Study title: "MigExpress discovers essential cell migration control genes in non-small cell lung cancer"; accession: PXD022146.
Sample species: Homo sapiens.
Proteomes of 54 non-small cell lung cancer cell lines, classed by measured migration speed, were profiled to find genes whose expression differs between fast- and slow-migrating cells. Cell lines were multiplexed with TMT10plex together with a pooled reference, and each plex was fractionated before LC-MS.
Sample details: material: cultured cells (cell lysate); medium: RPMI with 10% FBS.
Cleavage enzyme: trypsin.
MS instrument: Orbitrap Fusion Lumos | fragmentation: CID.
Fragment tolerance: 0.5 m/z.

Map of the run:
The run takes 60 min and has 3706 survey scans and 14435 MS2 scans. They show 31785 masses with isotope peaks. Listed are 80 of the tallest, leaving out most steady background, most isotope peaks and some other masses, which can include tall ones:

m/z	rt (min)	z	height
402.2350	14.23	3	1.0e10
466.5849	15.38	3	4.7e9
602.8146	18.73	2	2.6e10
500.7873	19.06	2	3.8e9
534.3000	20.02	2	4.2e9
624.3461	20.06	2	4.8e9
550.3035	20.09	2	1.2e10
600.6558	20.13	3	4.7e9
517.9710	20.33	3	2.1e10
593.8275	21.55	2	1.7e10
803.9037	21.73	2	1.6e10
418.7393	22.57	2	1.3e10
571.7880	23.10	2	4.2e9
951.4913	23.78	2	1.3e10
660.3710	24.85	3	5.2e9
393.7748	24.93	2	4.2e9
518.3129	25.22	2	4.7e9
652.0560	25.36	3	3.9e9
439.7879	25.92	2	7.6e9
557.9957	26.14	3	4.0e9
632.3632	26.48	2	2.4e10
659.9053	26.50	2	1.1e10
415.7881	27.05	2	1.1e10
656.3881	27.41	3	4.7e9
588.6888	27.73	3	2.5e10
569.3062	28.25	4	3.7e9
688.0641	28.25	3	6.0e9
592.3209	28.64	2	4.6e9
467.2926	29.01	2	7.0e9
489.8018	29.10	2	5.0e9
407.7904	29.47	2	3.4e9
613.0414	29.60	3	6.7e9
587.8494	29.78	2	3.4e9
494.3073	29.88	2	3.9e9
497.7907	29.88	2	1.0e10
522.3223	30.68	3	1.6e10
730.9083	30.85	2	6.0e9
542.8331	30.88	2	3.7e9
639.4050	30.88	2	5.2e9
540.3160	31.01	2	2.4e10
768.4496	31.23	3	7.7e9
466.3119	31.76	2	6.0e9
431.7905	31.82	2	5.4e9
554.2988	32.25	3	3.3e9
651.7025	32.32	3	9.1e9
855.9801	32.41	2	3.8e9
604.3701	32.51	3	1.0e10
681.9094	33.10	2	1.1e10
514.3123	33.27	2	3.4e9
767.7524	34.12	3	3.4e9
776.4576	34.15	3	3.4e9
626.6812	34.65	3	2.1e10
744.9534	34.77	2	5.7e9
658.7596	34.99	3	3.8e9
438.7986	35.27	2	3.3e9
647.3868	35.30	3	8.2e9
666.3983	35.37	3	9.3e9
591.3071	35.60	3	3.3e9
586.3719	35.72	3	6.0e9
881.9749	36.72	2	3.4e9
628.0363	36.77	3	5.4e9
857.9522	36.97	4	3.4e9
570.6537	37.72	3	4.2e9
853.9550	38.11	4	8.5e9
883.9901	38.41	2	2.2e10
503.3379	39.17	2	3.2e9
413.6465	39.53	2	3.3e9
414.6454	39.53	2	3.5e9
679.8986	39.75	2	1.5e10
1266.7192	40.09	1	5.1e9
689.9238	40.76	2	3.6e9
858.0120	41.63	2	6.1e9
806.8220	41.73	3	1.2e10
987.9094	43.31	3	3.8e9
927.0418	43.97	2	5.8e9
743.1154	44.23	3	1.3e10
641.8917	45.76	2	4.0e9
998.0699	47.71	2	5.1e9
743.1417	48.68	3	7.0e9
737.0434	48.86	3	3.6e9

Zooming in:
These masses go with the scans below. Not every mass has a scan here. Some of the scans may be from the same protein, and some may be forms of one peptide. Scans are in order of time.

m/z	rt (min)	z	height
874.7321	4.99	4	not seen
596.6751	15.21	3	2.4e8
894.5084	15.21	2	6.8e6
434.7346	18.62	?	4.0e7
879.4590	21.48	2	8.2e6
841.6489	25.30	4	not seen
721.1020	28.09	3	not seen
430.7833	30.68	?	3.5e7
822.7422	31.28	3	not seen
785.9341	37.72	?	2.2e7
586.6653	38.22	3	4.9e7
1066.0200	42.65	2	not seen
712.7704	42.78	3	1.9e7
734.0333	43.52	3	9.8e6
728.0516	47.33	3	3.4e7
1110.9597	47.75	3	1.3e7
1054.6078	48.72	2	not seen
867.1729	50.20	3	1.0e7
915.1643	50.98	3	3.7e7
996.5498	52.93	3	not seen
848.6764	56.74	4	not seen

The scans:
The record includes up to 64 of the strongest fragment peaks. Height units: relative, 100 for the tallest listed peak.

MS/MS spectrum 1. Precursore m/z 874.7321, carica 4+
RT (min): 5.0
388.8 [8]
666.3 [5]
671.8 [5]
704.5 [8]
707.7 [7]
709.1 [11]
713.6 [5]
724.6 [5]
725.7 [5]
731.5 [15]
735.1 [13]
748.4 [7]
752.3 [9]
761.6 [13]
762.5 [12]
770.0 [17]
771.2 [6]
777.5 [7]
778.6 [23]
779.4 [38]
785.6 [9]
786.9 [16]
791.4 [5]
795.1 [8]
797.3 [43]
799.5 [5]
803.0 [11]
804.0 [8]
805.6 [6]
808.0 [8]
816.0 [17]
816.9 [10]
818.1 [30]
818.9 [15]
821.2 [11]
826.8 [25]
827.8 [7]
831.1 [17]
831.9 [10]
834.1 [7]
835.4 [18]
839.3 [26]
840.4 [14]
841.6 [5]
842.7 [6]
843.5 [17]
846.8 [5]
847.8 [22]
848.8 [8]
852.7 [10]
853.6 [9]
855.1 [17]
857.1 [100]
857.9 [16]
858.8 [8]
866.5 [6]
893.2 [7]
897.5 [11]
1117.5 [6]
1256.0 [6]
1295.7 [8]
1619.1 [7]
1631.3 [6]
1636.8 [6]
Annotated peaks: no ion series assigned
Possible sequences: not identified

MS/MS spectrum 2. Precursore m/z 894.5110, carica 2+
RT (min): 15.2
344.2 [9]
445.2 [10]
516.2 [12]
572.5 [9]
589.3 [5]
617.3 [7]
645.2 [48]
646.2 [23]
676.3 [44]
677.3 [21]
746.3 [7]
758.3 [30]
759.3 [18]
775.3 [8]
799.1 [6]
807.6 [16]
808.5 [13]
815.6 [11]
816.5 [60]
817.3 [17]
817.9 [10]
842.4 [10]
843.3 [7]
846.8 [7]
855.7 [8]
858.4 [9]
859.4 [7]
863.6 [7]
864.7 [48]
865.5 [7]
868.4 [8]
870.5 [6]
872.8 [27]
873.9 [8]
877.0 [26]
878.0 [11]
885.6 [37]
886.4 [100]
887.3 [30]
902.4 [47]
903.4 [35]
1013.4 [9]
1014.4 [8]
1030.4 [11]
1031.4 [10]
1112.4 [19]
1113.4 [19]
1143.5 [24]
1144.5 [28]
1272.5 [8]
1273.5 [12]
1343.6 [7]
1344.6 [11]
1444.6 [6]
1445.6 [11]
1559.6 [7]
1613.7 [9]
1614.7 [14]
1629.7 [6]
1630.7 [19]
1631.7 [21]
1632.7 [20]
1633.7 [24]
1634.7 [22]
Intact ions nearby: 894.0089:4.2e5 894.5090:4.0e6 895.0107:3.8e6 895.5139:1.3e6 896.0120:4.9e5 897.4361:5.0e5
Annotated peaks:
* 886.4 = b6
* 645.2 = b4
* 902.4 = y6
* 676.3 = y4
* 885.6 = precursor-H2O^2
* 903.4 = y6 isotope
* 758.3 = b5
* 887.3 = b6 isotope
* 1143.5 = y8
* 646.2 = b4 isotope
* 677.3 = y4 isotope
* 1112.4 = b8
* 759.3 = b5 isotope
* 807.6 = b11^2
* 516.2 = b3
* 1030.4 = y7
* 445.2 = b2
* 1013.4 = y7-NH3
* 858.4 = a6
* 572.5 = y8^2
* 344.2 = b1
* 1613.7 = b11
* 868.4 = b6-H2O
* 1272.5 = y9
* 1343.6 = y10
* 617.3 = a4
* 1444.6 = y11
* 589.3 = y3
Possible sequences:
#1 [TMT6plex]-NTAELQPESGK[TMT6plex]R (high)

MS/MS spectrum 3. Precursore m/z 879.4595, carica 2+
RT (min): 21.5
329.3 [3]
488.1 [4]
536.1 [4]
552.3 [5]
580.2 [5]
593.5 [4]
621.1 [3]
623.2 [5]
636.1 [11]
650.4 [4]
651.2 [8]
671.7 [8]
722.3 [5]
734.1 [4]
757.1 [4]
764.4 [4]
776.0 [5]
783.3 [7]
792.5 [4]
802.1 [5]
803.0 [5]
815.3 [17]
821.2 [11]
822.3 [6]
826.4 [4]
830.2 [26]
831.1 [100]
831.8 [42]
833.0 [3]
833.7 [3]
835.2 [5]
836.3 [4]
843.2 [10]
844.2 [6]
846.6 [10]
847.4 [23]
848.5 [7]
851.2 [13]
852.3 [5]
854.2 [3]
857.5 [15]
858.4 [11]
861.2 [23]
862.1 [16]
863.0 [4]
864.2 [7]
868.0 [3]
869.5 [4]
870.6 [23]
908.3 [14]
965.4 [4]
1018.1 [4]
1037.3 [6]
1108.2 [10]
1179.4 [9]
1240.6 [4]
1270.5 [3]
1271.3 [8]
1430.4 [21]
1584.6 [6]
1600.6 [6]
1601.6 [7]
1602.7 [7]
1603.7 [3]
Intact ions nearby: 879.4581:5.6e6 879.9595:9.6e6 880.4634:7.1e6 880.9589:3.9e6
Annotated peaks: no ion series assigned
Possible sequences: not identified

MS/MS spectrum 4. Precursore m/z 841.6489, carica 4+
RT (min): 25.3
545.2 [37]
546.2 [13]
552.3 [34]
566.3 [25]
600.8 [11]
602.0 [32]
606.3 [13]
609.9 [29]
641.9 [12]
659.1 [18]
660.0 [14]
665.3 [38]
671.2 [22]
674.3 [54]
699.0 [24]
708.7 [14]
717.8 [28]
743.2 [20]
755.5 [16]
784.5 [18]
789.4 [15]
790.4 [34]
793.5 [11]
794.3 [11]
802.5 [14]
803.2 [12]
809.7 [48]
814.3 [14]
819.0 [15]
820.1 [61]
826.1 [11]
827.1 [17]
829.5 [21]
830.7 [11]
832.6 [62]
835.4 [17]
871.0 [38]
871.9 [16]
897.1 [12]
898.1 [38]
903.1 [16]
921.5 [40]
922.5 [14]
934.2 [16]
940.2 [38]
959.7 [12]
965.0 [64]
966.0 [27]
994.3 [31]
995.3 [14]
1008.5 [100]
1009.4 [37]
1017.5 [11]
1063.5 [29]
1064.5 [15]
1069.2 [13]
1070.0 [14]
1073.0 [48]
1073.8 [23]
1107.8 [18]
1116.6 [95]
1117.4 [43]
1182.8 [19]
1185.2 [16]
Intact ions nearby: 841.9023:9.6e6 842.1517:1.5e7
Annotated peaks: no ion series assigned
Possible sequences: unassigned

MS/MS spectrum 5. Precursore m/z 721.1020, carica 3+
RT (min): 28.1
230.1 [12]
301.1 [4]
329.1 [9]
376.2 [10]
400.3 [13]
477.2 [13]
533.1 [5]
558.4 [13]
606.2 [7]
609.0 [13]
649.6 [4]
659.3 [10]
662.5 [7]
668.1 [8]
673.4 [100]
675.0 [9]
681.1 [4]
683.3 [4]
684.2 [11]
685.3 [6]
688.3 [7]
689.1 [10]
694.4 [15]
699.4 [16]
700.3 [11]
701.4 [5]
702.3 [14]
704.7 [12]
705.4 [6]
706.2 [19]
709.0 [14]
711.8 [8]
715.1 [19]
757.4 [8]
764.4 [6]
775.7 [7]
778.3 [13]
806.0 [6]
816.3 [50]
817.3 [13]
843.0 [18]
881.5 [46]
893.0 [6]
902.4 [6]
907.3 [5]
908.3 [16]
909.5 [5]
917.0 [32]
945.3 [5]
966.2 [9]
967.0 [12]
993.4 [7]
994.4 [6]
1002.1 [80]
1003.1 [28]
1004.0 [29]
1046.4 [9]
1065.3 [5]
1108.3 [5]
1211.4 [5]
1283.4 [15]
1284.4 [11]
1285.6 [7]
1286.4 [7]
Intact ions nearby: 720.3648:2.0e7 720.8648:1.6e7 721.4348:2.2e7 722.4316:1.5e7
Annotated peaks:
* 673.4 = b8^2
* 816.3 = y5
* 881.5 = y11^2
* 917.0 = y12^2
* 715.1 = precursor-H2O^3
* 843.0 = b11^2
* 702.3 = y8^2 or y4-NH3
* 558.4 = b6^2
* 400.3 = b2
* 477.2 = y2
* 609.0 = b7^2
* 817.3 = y5 isotope
* 778.3 = b10^2
* 376.2 = y1
* 1046.4 = y7
* 329.1 = b1
* 606.2 = y3
* 945.3 = y6
* 301.1 = a1
Possible sequences:
#1 [TMT6plex]-VAPNFK[TMT6plex]TEPIETK[TMT6plex] (high)

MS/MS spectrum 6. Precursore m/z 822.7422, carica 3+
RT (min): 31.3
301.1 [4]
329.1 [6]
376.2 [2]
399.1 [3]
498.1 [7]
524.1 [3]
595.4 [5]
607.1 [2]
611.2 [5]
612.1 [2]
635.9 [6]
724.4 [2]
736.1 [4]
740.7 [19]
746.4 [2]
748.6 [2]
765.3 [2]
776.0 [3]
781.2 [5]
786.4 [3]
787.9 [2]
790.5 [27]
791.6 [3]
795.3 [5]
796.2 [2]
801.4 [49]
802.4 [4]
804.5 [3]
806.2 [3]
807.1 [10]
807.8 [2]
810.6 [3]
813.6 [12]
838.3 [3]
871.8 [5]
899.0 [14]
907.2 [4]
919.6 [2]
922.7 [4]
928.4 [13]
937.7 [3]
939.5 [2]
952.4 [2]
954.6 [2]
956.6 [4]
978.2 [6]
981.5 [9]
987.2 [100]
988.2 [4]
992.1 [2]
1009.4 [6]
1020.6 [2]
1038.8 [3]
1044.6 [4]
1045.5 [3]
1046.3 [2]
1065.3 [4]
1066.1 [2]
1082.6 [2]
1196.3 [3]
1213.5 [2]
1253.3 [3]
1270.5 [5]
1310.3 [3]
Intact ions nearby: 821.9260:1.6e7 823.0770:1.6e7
Annotated peaks:
* 928.4 = b16^2
* 981.5 = y19-H2O^2
* 498.1 = y4
* 1009.4 = y9
* 635.9 = y12^2
* 611.2 = y5
* 1270.5 = y12
* 871.8 = b15^2
* 1065.3 = b8
* 907.2 = b6
* 1253.3 = b10
* 399.1 = y3
* 1196.3 = b9
* 838.3 = y7
* 612.1 = y5 isotope
* 724.4 = y6
* 1066.1 = b8 isotope
* 607.1 = y11^2
* 952.4 = y8
* 1213.5 = y11
Possible sequences:
#1 [TMT6plex]-EQSTTMASMGGFGNNIIVSHR (high)

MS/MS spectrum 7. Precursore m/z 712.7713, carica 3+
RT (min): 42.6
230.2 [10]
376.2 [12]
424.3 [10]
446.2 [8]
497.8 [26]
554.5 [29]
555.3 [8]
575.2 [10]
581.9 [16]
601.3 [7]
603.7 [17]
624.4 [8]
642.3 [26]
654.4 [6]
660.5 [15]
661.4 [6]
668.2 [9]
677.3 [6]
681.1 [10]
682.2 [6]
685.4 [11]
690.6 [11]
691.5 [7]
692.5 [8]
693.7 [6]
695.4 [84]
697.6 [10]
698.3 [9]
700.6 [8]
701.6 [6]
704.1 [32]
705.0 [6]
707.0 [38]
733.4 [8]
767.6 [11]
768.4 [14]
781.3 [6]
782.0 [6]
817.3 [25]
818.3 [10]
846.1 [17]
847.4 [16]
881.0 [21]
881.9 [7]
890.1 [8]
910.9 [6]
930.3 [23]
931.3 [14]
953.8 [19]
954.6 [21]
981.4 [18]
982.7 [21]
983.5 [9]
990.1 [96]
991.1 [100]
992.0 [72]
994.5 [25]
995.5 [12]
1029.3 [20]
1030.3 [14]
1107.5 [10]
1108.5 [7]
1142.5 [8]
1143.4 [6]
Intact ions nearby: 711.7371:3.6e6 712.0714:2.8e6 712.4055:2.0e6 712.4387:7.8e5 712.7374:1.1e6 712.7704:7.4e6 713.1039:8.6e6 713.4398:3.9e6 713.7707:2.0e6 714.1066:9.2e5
Annotated peaks:
* 707.0 = precursor-H2O^3
* 704.1 = b4
* 554.5 = y5^2
* 497.8 = y4^2
* 994.5 = y4
* 817.3 = b5
* 930.3 = b6
* 881.0 = b11^2
* 1029.3 = b7
* 603.7 = y6^2
* 846.1 = y10^2
* 660.5 = y7^2
* 1030.3 = b7 isotope
* 931.3 = b6 isotope
* 995.5 = y4 isotope
* 376.2 = y1
* 575.2 = b3
* 424.3 = y3^2
* 1107.5 = y5
* 818.3 = b5 isotope
* 733.4 = y2
* 446.2 = b2
* 1142.5 = b8
* 1108.5 = y5 isotope
* 705.0 = b4 isotope
* 910.9 = y11^2
* 781.3 = y9^2
* 1143.4 = b8 isotope
Possible sequences:
#1 [TMT6plex]-SEEELLVIFNK[TMT6plex]K[TMT6plex] (high)

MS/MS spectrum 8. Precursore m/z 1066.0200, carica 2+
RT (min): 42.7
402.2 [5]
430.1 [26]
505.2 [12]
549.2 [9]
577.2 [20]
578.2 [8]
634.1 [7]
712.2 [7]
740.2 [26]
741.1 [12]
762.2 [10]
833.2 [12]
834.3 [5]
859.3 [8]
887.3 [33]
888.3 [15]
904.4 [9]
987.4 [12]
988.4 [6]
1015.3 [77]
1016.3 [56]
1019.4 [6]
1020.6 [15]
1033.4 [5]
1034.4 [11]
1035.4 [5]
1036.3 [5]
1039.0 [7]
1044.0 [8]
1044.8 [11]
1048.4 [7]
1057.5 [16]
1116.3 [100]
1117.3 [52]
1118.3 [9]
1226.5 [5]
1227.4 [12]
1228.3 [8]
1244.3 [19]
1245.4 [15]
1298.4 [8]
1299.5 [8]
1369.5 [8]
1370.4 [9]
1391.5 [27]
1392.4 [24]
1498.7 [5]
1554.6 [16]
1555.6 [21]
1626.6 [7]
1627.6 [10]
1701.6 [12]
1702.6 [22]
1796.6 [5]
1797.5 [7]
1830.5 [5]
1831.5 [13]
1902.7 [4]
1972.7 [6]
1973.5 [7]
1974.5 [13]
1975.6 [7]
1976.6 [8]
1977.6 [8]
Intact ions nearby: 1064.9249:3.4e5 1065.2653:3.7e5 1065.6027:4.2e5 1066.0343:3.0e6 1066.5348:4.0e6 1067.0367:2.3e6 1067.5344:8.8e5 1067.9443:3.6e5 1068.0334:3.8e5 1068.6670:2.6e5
Annotated peaks:
* 1116.3 = y9
* 1015.3 = b6
* 1016.3 = b6 isotope
* 1117.3 = y9 isotope
* 887.3 = b5
* 1391.5 = y11
* 430.1 = b2
* 740.2 = b4
* 1392.4 = y11 isotope
* 577.2 = b3
* 1244.3 = y10
* 1554.6 = y12
* 1245.4 = y10 isotope
* 888.3 = b5 isotope
* 1701.6 = y13
* 833.2 = y7
* 987.4 = a6
* 1227.4 = y10-NH3
* 505.2 = y4
* 741.1 = b4 isotope
* 762.2 = y6
* 549.2 = a3
* 578.2 = b3 isotope
* 1369.5 = b9
* 1228.3 = y10-NH3 isotope
* 859.3 = a5
* 1298.4 = b8
* 712.2 = a4
* 1626.6 = b11
* 634.1 = y5
* 1019.4 = y8
* 402.2 = a2
* 1830.5 = y14
* 1226.5 = y10-H2O
* 1796.6 = b13
* 834.3 = y7 isotope
Possible sequences:
#1 [TMT6plex]-AEFYFQPWAQEAVC[Carbamidomethyl]R (high)

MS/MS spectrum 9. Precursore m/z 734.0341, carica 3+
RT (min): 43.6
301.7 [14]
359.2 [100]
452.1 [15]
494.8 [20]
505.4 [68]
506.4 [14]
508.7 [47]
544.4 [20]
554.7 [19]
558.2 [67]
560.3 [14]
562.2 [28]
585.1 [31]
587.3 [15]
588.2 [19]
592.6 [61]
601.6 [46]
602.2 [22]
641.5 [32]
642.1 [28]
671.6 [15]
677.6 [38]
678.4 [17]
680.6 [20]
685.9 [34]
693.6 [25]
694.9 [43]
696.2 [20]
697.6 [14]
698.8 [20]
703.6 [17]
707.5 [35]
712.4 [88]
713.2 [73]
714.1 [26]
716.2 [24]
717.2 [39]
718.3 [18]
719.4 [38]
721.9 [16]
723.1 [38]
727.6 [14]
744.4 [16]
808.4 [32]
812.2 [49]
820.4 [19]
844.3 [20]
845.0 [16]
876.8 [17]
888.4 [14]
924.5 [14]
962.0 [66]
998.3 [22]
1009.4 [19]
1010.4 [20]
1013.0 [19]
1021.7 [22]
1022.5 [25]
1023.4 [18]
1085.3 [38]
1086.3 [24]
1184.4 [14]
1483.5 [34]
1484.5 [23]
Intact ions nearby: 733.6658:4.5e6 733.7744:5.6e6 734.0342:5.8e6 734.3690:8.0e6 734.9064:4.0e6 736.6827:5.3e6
Annotated peaks:
* 359.2 = b4^2
* 713.2 = y5
* 558.2 = b7^2
* 592.6 = y9^2
* 812.2 = y6
* 508.7 = b6^2
* 601.6 = b8^2
* 694.9 = b9^2
* 717.2 = b4
* 1085.3 = y8
* 1483.5 = y11
* 685.9 = b9-H2O^2
* 808.4 = b11^2
* 585.1 = y4
* 714.1 = y5 isotope
* 1086.3 = y8 isotope
* 1484.5 = y11 isotope
* 602.2 = b3
* 998.3 = y7
* 696.2 = y5-NH3
* 718.3 = b4 isotope
* 744.4 = b10^2
* 452.1 = b5^2
* 301.7 = b3^2
* 1184.4 = y9
* 924.5 = b13-H2O^2
Possible sequences:
#1 [TMT6plex]-TRDDWLVSWVQSYC[Carbamidomethyl]R (high)

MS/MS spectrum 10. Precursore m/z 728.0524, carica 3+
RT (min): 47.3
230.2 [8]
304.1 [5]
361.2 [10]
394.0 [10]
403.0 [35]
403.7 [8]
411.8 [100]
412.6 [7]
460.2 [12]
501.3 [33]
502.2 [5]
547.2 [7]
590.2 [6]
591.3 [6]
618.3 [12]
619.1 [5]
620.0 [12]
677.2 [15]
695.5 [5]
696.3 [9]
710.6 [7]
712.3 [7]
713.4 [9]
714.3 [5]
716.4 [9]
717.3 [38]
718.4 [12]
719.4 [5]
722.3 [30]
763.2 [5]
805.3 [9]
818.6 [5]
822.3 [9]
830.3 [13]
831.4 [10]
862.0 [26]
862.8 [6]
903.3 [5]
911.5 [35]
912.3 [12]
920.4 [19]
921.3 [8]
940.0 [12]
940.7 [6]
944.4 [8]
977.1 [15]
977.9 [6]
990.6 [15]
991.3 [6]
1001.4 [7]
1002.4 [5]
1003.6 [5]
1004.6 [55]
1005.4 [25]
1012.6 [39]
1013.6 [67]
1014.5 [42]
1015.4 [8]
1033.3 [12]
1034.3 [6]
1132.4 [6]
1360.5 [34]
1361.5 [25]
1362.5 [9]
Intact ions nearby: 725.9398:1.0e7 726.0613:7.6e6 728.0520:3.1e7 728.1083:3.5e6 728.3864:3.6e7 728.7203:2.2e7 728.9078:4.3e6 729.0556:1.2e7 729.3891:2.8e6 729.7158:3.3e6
Annotated peaks:
* 411.8 = y6^2
* 1004.6 = b16^2
* 717.3 = b5
* 911.5 = y16^2
* 1360.5 = b11
* 501.3 = b8^2
* 722.3 = precursor-H2O^3
* 862.0 = y15^2 or b14^2
* 1361.5 = b11 isotope
* 920.4 = y7-NH3
* 677.2 = y11^2 or y5-NH3
* 830.3 = b6
* 940.0 = b15^2
* 618.3 = b4
* 718.4 = b5 isotope
* 460.2 = y3 or b2
* 620.0 = y10^2
* 361.2 = b1
* 822.3 = y6
* 805.3 = y6-NH3
* 944.4 = b7
* 921.3 = y7-NH3 isotope
* 1001.4 = b8
* 547.2 = b3
* 1132.4 = b9
* 818.6 = y14^2
* 619.1 = b4 isotope
* 1002.4 = b8 isotope
* 304.1 = y2
Possible sequences:
#1 [TMT6plex]-MVSAVLNGMLDQSFRER (high)

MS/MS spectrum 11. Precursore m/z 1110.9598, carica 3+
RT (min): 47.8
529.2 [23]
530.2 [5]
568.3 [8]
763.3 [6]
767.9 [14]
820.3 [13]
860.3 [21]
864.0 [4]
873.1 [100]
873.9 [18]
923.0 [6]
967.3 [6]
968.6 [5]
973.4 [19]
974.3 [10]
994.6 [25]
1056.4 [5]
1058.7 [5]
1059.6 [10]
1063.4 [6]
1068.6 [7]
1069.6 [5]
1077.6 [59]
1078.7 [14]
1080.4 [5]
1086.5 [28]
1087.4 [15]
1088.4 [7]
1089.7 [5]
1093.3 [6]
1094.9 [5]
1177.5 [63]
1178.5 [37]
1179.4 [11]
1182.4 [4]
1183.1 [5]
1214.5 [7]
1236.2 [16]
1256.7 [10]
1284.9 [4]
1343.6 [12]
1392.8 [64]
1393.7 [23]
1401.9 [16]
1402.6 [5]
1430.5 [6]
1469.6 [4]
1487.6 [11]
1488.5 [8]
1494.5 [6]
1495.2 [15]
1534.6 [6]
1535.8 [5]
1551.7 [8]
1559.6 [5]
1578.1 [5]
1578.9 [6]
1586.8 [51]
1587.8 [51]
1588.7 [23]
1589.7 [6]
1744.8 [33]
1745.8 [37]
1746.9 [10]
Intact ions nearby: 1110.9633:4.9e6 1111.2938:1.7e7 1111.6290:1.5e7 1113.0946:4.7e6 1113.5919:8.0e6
Annotated peaks:
* 873.1 = y14^2
* 1392.8 = y23-H2O^2
* 1177.5 = y11
* 1077.6 = b15^2
* 1587.8 = b12 isotope
* 1586.8 = b12
* 1745.8 = y14 isotope
* 1178.5 = y11 isotope
* 1744.8 = y14
* 1086.5 = b7
* 994.6 = y17^2
* 529.2 = b3
* 860.3 = b5
* 973.4 = b6
* 1401.9 = y23^2
* 1236.2 = y21^2
* 1087.4 = b7 isotope
* 1495.2 = y25^2
* 767.9 = y12^2
* 820.3 = y8
* 1343.6 = b9
* 1487.6 = b11
* 1059.6 = y18^2
* 974.3 = b6 isotope
* 1488.5 = b11 isotope
* 1214.5 = b8
* 1534.6 = y12
* 967.3 = y9
* 1063.4 = y10-NH3
* 1578.9 = b25^2
* 763.3 = y7
* 1430.5 = b10
* 530.2 = b3 isotope
* 1535.8 = y12 isotope
* 1080.4 = y10
* 1183.1 = b17^2
* 1469.6 = b11-H2O
* 1284.9 = b19^2
* 864.0 = y14-H2O^2
Possible sequences:
#1 [TMT6plex]-IGEW[Oxidation]ELIQESGVPLK[TMT6plex]PLFGPGYTGIR (medium)

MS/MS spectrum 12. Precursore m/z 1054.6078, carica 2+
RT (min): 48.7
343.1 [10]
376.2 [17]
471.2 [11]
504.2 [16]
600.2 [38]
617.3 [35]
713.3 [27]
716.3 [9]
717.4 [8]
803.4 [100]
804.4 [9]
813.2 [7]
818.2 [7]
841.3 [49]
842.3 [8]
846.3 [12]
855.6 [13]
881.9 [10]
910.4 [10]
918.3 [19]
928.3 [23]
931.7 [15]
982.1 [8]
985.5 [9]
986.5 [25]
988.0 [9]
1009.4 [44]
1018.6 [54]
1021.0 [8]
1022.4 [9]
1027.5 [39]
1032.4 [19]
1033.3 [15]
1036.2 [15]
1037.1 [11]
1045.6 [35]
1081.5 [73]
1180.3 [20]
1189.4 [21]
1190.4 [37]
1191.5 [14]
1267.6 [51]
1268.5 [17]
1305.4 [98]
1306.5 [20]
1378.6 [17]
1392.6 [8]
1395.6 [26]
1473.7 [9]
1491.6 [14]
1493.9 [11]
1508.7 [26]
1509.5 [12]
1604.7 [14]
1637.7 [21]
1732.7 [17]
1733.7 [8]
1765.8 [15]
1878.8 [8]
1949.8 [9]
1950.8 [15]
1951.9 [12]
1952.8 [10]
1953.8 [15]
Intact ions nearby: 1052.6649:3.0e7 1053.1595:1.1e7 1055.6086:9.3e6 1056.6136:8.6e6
Annotated peaks:
* 803.4 = y5
* 1305.4 = b9
* 1081.5 = y7
* 1267.6 = y9
* 841.3 = b5
* 1009.4 = b7-H2O
* 1027.5 = b7
* 600.2 = b3
* 1190.4 = b8
* 1045.6 = precursor-H2O^2
* 617.3 = y3
* 713.3 = b4
* 1395.6 = y10
* 1508.7 = y11
* 928.3 = b6
* 1637.7 = y12
* 1306.5 = b9 isotope
* 918.3 = y6
* 376.2 = y1
* 1378.6 = y10-NH3
* 1268.5 = y9 isotope
* 1732.7 = b13
* 504.2 = y2
* 1765.8 = y13
* 1191.5 = b8 isotope
* 1604.7 = b12
* 1491.6 = b11
* 1509.5 = y11 isotope
* 471.2 = b2
* 343.1 = b1
* 910.4 = b6-H2O
* 716.3 = y4
* 1473.7 = b11-H2O
* 804.4 = y5 isotope
* 1733.7 = b13 isotope
* 1392.6 = b10
* 842.3 = b5 isotope
* 813.2 = a5
Possible sequences:
#1 [TMT6plex]-LQELQSVYDSVLQK[TMT6plex] (high)

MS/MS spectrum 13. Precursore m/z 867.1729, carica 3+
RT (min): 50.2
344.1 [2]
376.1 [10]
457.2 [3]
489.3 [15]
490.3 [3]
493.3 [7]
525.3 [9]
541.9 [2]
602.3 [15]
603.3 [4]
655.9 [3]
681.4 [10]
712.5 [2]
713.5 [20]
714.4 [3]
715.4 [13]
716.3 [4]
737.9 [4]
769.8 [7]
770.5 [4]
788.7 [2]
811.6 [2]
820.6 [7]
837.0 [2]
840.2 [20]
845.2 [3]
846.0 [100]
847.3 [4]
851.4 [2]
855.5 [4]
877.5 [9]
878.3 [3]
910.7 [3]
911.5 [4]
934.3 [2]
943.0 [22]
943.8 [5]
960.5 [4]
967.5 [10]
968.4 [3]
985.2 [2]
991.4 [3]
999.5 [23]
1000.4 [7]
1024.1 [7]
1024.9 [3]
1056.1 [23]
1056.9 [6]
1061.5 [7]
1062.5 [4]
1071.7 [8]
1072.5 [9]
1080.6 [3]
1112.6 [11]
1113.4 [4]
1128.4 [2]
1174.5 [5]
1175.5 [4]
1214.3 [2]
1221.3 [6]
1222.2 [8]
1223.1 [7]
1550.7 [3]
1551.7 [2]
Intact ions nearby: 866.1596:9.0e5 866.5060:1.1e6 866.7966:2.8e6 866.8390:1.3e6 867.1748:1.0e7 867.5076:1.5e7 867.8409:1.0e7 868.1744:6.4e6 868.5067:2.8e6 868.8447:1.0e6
Annotated peaks:
* 999.5 = b13^2
* 1056.1 = b14^2
* 943.0 = b12^2
* 713.5 = b8^2
* 489.3 = y2
* 602.3 = y3
* 715.4 = y4
* 1112.6 = b15^2 or y15^2
* 376.1 = y1
* 877.5 = b11^2
* 525.3 = b5^2
* 820.6 = b10^2
* 769.8 = b9^2
* 1061.5 = y7
* 1174.5 = y8
* 960.5 = y6
* 847.3 = b3
* 1175.5 = y8 isotope
* 603.3 = y3 isotope
* 1062.5 = y7 isotope
* 490.3 = y2 isotope
* 655.9 = b7^2
* 1550.7 = y11
* 1551.7 = y11 isotope
Possible sequences:
#1 [TMT6plex]-M[Oxidation]K[TMT6plex]LSDFNDITNMLLLK[TMT6plex] (fairly high)

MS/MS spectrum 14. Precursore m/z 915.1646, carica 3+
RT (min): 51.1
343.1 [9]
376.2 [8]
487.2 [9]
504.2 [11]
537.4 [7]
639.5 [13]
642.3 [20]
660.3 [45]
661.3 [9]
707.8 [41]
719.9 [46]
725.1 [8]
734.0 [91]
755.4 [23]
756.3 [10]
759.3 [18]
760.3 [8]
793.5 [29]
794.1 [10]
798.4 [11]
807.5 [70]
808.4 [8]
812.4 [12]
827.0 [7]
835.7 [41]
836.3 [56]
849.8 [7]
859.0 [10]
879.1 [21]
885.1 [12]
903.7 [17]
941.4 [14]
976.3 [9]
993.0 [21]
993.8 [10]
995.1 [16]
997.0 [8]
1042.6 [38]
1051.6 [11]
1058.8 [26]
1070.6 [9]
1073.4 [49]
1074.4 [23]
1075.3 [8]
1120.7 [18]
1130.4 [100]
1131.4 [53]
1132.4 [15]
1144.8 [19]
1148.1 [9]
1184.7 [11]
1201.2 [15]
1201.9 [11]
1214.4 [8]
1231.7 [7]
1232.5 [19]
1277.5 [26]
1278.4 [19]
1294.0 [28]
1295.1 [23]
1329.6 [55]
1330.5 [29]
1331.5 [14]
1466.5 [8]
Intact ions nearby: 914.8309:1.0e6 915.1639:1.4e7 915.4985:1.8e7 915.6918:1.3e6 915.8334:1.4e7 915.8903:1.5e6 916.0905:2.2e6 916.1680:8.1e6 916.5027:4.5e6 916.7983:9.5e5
Annotated peaks:
* 1130.4 = y9
* 734.0 = b11^2
* 807.5 = b12^2
* 836.3 = b13^2
* 1329.6 = b10
* 1131.4 = y9 isotope
* 1073.4 = y8
* 660.3 = y4
* 707.8 = y11^2
* 1042.6 = b17^2
* 1330.5 = b10 isotope
* 1277.5 = y10
* 1074.4 = y8 isotope
* 755.4 = b5
* 993.0 = b16^2
* 642.3 = b4
* 1144.8 = y19^2
* 1278.4 = y10 isotope
* 1120.7 = b19^2
* 759.3 = y5
* 995.1 = y16^2
* 1201.2 = y20^2
* 941.4 = b7
* 639.5 = y10^2
* 812.4 = b6
* 1051.6 = y17^2
* 1184.7 = b20^2
* 504.2 = y2
* 798.4 = b12-H2O^2
* 756.3 = b5 isotope
* 976.3 = y7
* 487.2 = y2-NH3
* 343.1 = b1
* 661.3 = y4 isotope
* 1214.4 = b9
* 760.3 = y5 isotope
* 376.2 = y1
* 1466.5 = b11
* 827.0 = b13-H2O^2
* 537.4 = y8^2
Possible sequences:
#1 [TMT6plex]-ILSVLGEC[Carbamidomethyl]LDHFGPGC[Carbamidomethyl]VGVQK[TMT6plex] (high)

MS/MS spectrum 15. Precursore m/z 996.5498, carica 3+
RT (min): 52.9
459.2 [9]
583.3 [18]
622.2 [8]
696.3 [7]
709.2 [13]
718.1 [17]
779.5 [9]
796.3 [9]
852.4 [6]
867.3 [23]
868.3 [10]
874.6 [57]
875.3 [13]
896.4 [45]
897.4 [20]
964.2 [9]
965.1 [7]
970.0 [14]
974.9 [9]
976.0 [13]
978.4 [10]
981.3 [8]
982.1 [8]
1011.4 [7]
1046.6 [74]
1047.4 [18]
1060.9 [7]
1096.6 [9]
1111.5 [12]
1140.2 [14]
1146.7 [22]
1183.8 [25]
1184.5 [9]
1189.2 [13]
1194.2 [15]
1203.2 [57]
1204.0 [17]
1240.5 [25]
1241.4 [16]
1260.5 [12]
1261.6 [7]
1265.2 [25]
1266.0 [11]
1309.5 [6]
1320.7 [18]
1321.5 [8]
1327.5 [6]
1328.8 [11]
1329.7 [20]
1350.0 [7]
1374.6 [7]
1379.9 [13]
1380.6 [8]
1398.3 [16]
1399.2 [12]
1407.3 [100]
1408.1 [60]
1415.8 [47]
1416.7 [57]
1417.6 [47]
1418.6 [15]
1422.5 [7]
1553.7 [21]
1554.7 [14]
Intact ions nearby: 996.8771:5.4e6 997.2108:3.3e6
Annotated peaks:
* 1407.3 = b24^2
* 1046.6 = b17^2
* 874.6 = y16^2
* 1203.2 = b20^2
* 896.4 = y8
* 1183.8 = y22^2
* 1240.5 = b9
* 1265.2 = y23^2
* 867.3 = b6
* 1146.7 = b19^2
* 1553.7 = b12
* 1329.7 = y24^2
* 897.4 = y8 isotope
* 583.3 = y5
* 718.1 = y13^2
* 1241.4 = b9 isotope
* 1398.3 = b24-H2O^2
* 1194.2 = b20-H2O^2
* 1554.7 = b12 isotope
* 1140.2 = y21^2
* 709.2 = b4
* 1111.5 = b8
* 868.3 = b6 isotope
* 1096.6 = y20^2
* 796.3 = b5
* 459.2 = b2
* 622.2 = b3
* 981.3 = b7-NH3
* 1011.4 = y9
* 1060.9 = y19^2
* 1350.0 = b23^2
* 1422.5 = b11-H2O
* 696.3 = y6
* 1309.5 = b10-H2O
* 1327.5 = b10
Possible sequences:
#1 [TMT6plex]-TQYSSAMLESLLPGIRDLSLPPVDR (fairly high)

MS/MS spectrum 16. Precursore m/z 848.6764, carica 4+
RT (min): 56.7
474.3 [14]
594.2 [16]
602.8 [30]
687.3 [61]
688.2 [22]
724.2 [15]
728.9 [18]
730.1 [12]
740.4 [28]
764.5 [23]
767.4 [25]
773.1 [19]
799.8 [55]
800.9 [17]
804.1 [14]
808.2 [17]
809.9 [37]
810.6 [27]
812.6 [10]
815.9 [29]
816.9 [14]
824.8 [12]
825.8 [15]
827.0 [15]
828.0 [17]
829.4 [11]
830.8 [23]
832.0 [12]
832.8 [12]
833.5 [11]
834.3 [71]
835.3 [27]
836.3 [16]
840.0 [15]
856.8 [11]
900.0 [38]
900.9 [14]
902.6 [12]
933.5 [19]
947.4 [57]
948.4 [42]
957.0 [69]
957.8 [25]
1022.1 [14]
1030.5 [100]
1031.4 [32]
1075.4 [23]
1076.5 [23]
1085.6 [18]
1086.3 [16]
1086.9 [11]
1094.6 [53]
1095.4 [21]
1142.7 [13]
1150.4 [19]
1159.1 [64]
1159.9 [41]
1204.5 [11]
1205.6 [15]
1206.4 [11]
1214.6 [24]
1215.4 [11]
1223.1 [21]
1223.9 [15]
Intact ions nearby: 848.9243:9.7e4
Annotated peaks:
* 1030.5 = y19^2
* 834.3 = b5
* 957.0 = y18^2
* 1159.1 = y21^2
* 687.3 = b4
* 947.4 = b6
* 799.8 = y15^2
* 1094.6 = y20^2
* 948.4 = b6 isotope
* 900.0 = y17^2
* 835.3 = b5 isotope
* 764.5 = y14^2
* 1075.4 = b7
* 688.2 = b4 isotope
* 1223.1 = y22^2
* 594.2 = y6
* 1086.9 = b17^2
* 1204.5 = b8
* 856.8 = y16^2
Possible sequences:
#1 [TMT6plex]-TNLEFLQEQFNSIAAHVLHC[Carbamidomethyl]TDSGFGAR (high)

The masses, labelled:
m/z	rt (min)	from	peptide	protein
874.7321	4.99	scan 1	not assigned	-
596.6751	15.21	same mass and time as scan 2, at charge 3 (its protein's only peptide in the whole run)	[TMT6plex]-NTAELQPESGK[TMT6plex]R	PPM1G (rests on one peptide)
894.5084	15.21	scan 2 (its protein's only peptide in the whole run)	[TMT6plex]-NTAELQPESGK[TMT6plex]R	PPM1G (rests on one peptide)
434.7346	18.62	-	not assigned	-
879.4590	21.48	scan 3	not assigned	-
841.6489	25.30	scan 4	not assigned	-
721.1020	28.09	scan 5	[TMT6plex]-VAPNFK[TMT6plex]TEPIETK[TMT6plex]	RSF1
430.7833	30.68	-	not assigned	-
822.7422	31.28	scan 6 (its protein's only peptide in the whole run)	[TMT6plex]-EQSTTMASMGGFGNNIIVSHR	AMBRA1 (rests on one peptide)
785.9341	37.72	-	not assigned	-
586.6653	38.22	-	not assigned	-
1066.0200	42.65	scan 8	[TMT6plex]-AEFYFQPWAQEAVC[Carbamidomethyl]R	SMARCD1
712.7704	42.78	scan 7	[TMT6plex]-SEEELLVIFNK[TMT6plex]K[TMT6plex]	LYAR
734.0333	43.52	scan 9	[TMT6plex]-TRDDWLVSWVQSYC[Carbamidomethyl]R	PRKDC
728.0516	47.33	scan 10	[TMT6plex]-MVSAVLNGMLDQSFRER	PRKDC
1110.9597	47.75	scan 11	[TMT6plex]-IGEW[Oxidation]ELIQESGVPLK[TMT6plex]PLFGPGYTGIR (uncertain)	USP5, if the peptide is right
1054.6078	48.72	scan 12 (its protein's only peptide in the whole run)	[TMT6plex]-LQELQSVYDSVLQK[TMT6plex]	SYNE1 (rests on one peptide)
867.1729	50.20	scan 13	[TMT6plex]-M[Oxidation]K[TMT6plex]LSDFNDITNMLLLK[TMT6plex]	PRKDC
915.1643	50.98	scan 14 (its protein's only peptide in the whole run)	[TMT6plex]-ILSVLGEC[Carbamidomethyl]LDHFGPGC[Carbamidomethyl]VGVQK[TMT6plex]	MTPAP (rests on one peptide)
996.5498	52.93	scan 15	[TMT6plex]-TQYSSAMLESLLPGIRDLSLPPVDR	NPEPPS
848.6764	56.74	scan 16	[TMT6plex]-TNLEFLQEQFNSIAAHVLHC[Carbamidomethyl]TDSGFGAR	BAG6

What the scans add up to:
- Scans 9, 10 and 13: 3 peptides of DNA-dependent protein kinase catalytic subunit (PRKDC, P78527). These scans cover residues 1592-1608, 3268-3282 and 3654-3669 of its 4128 residues.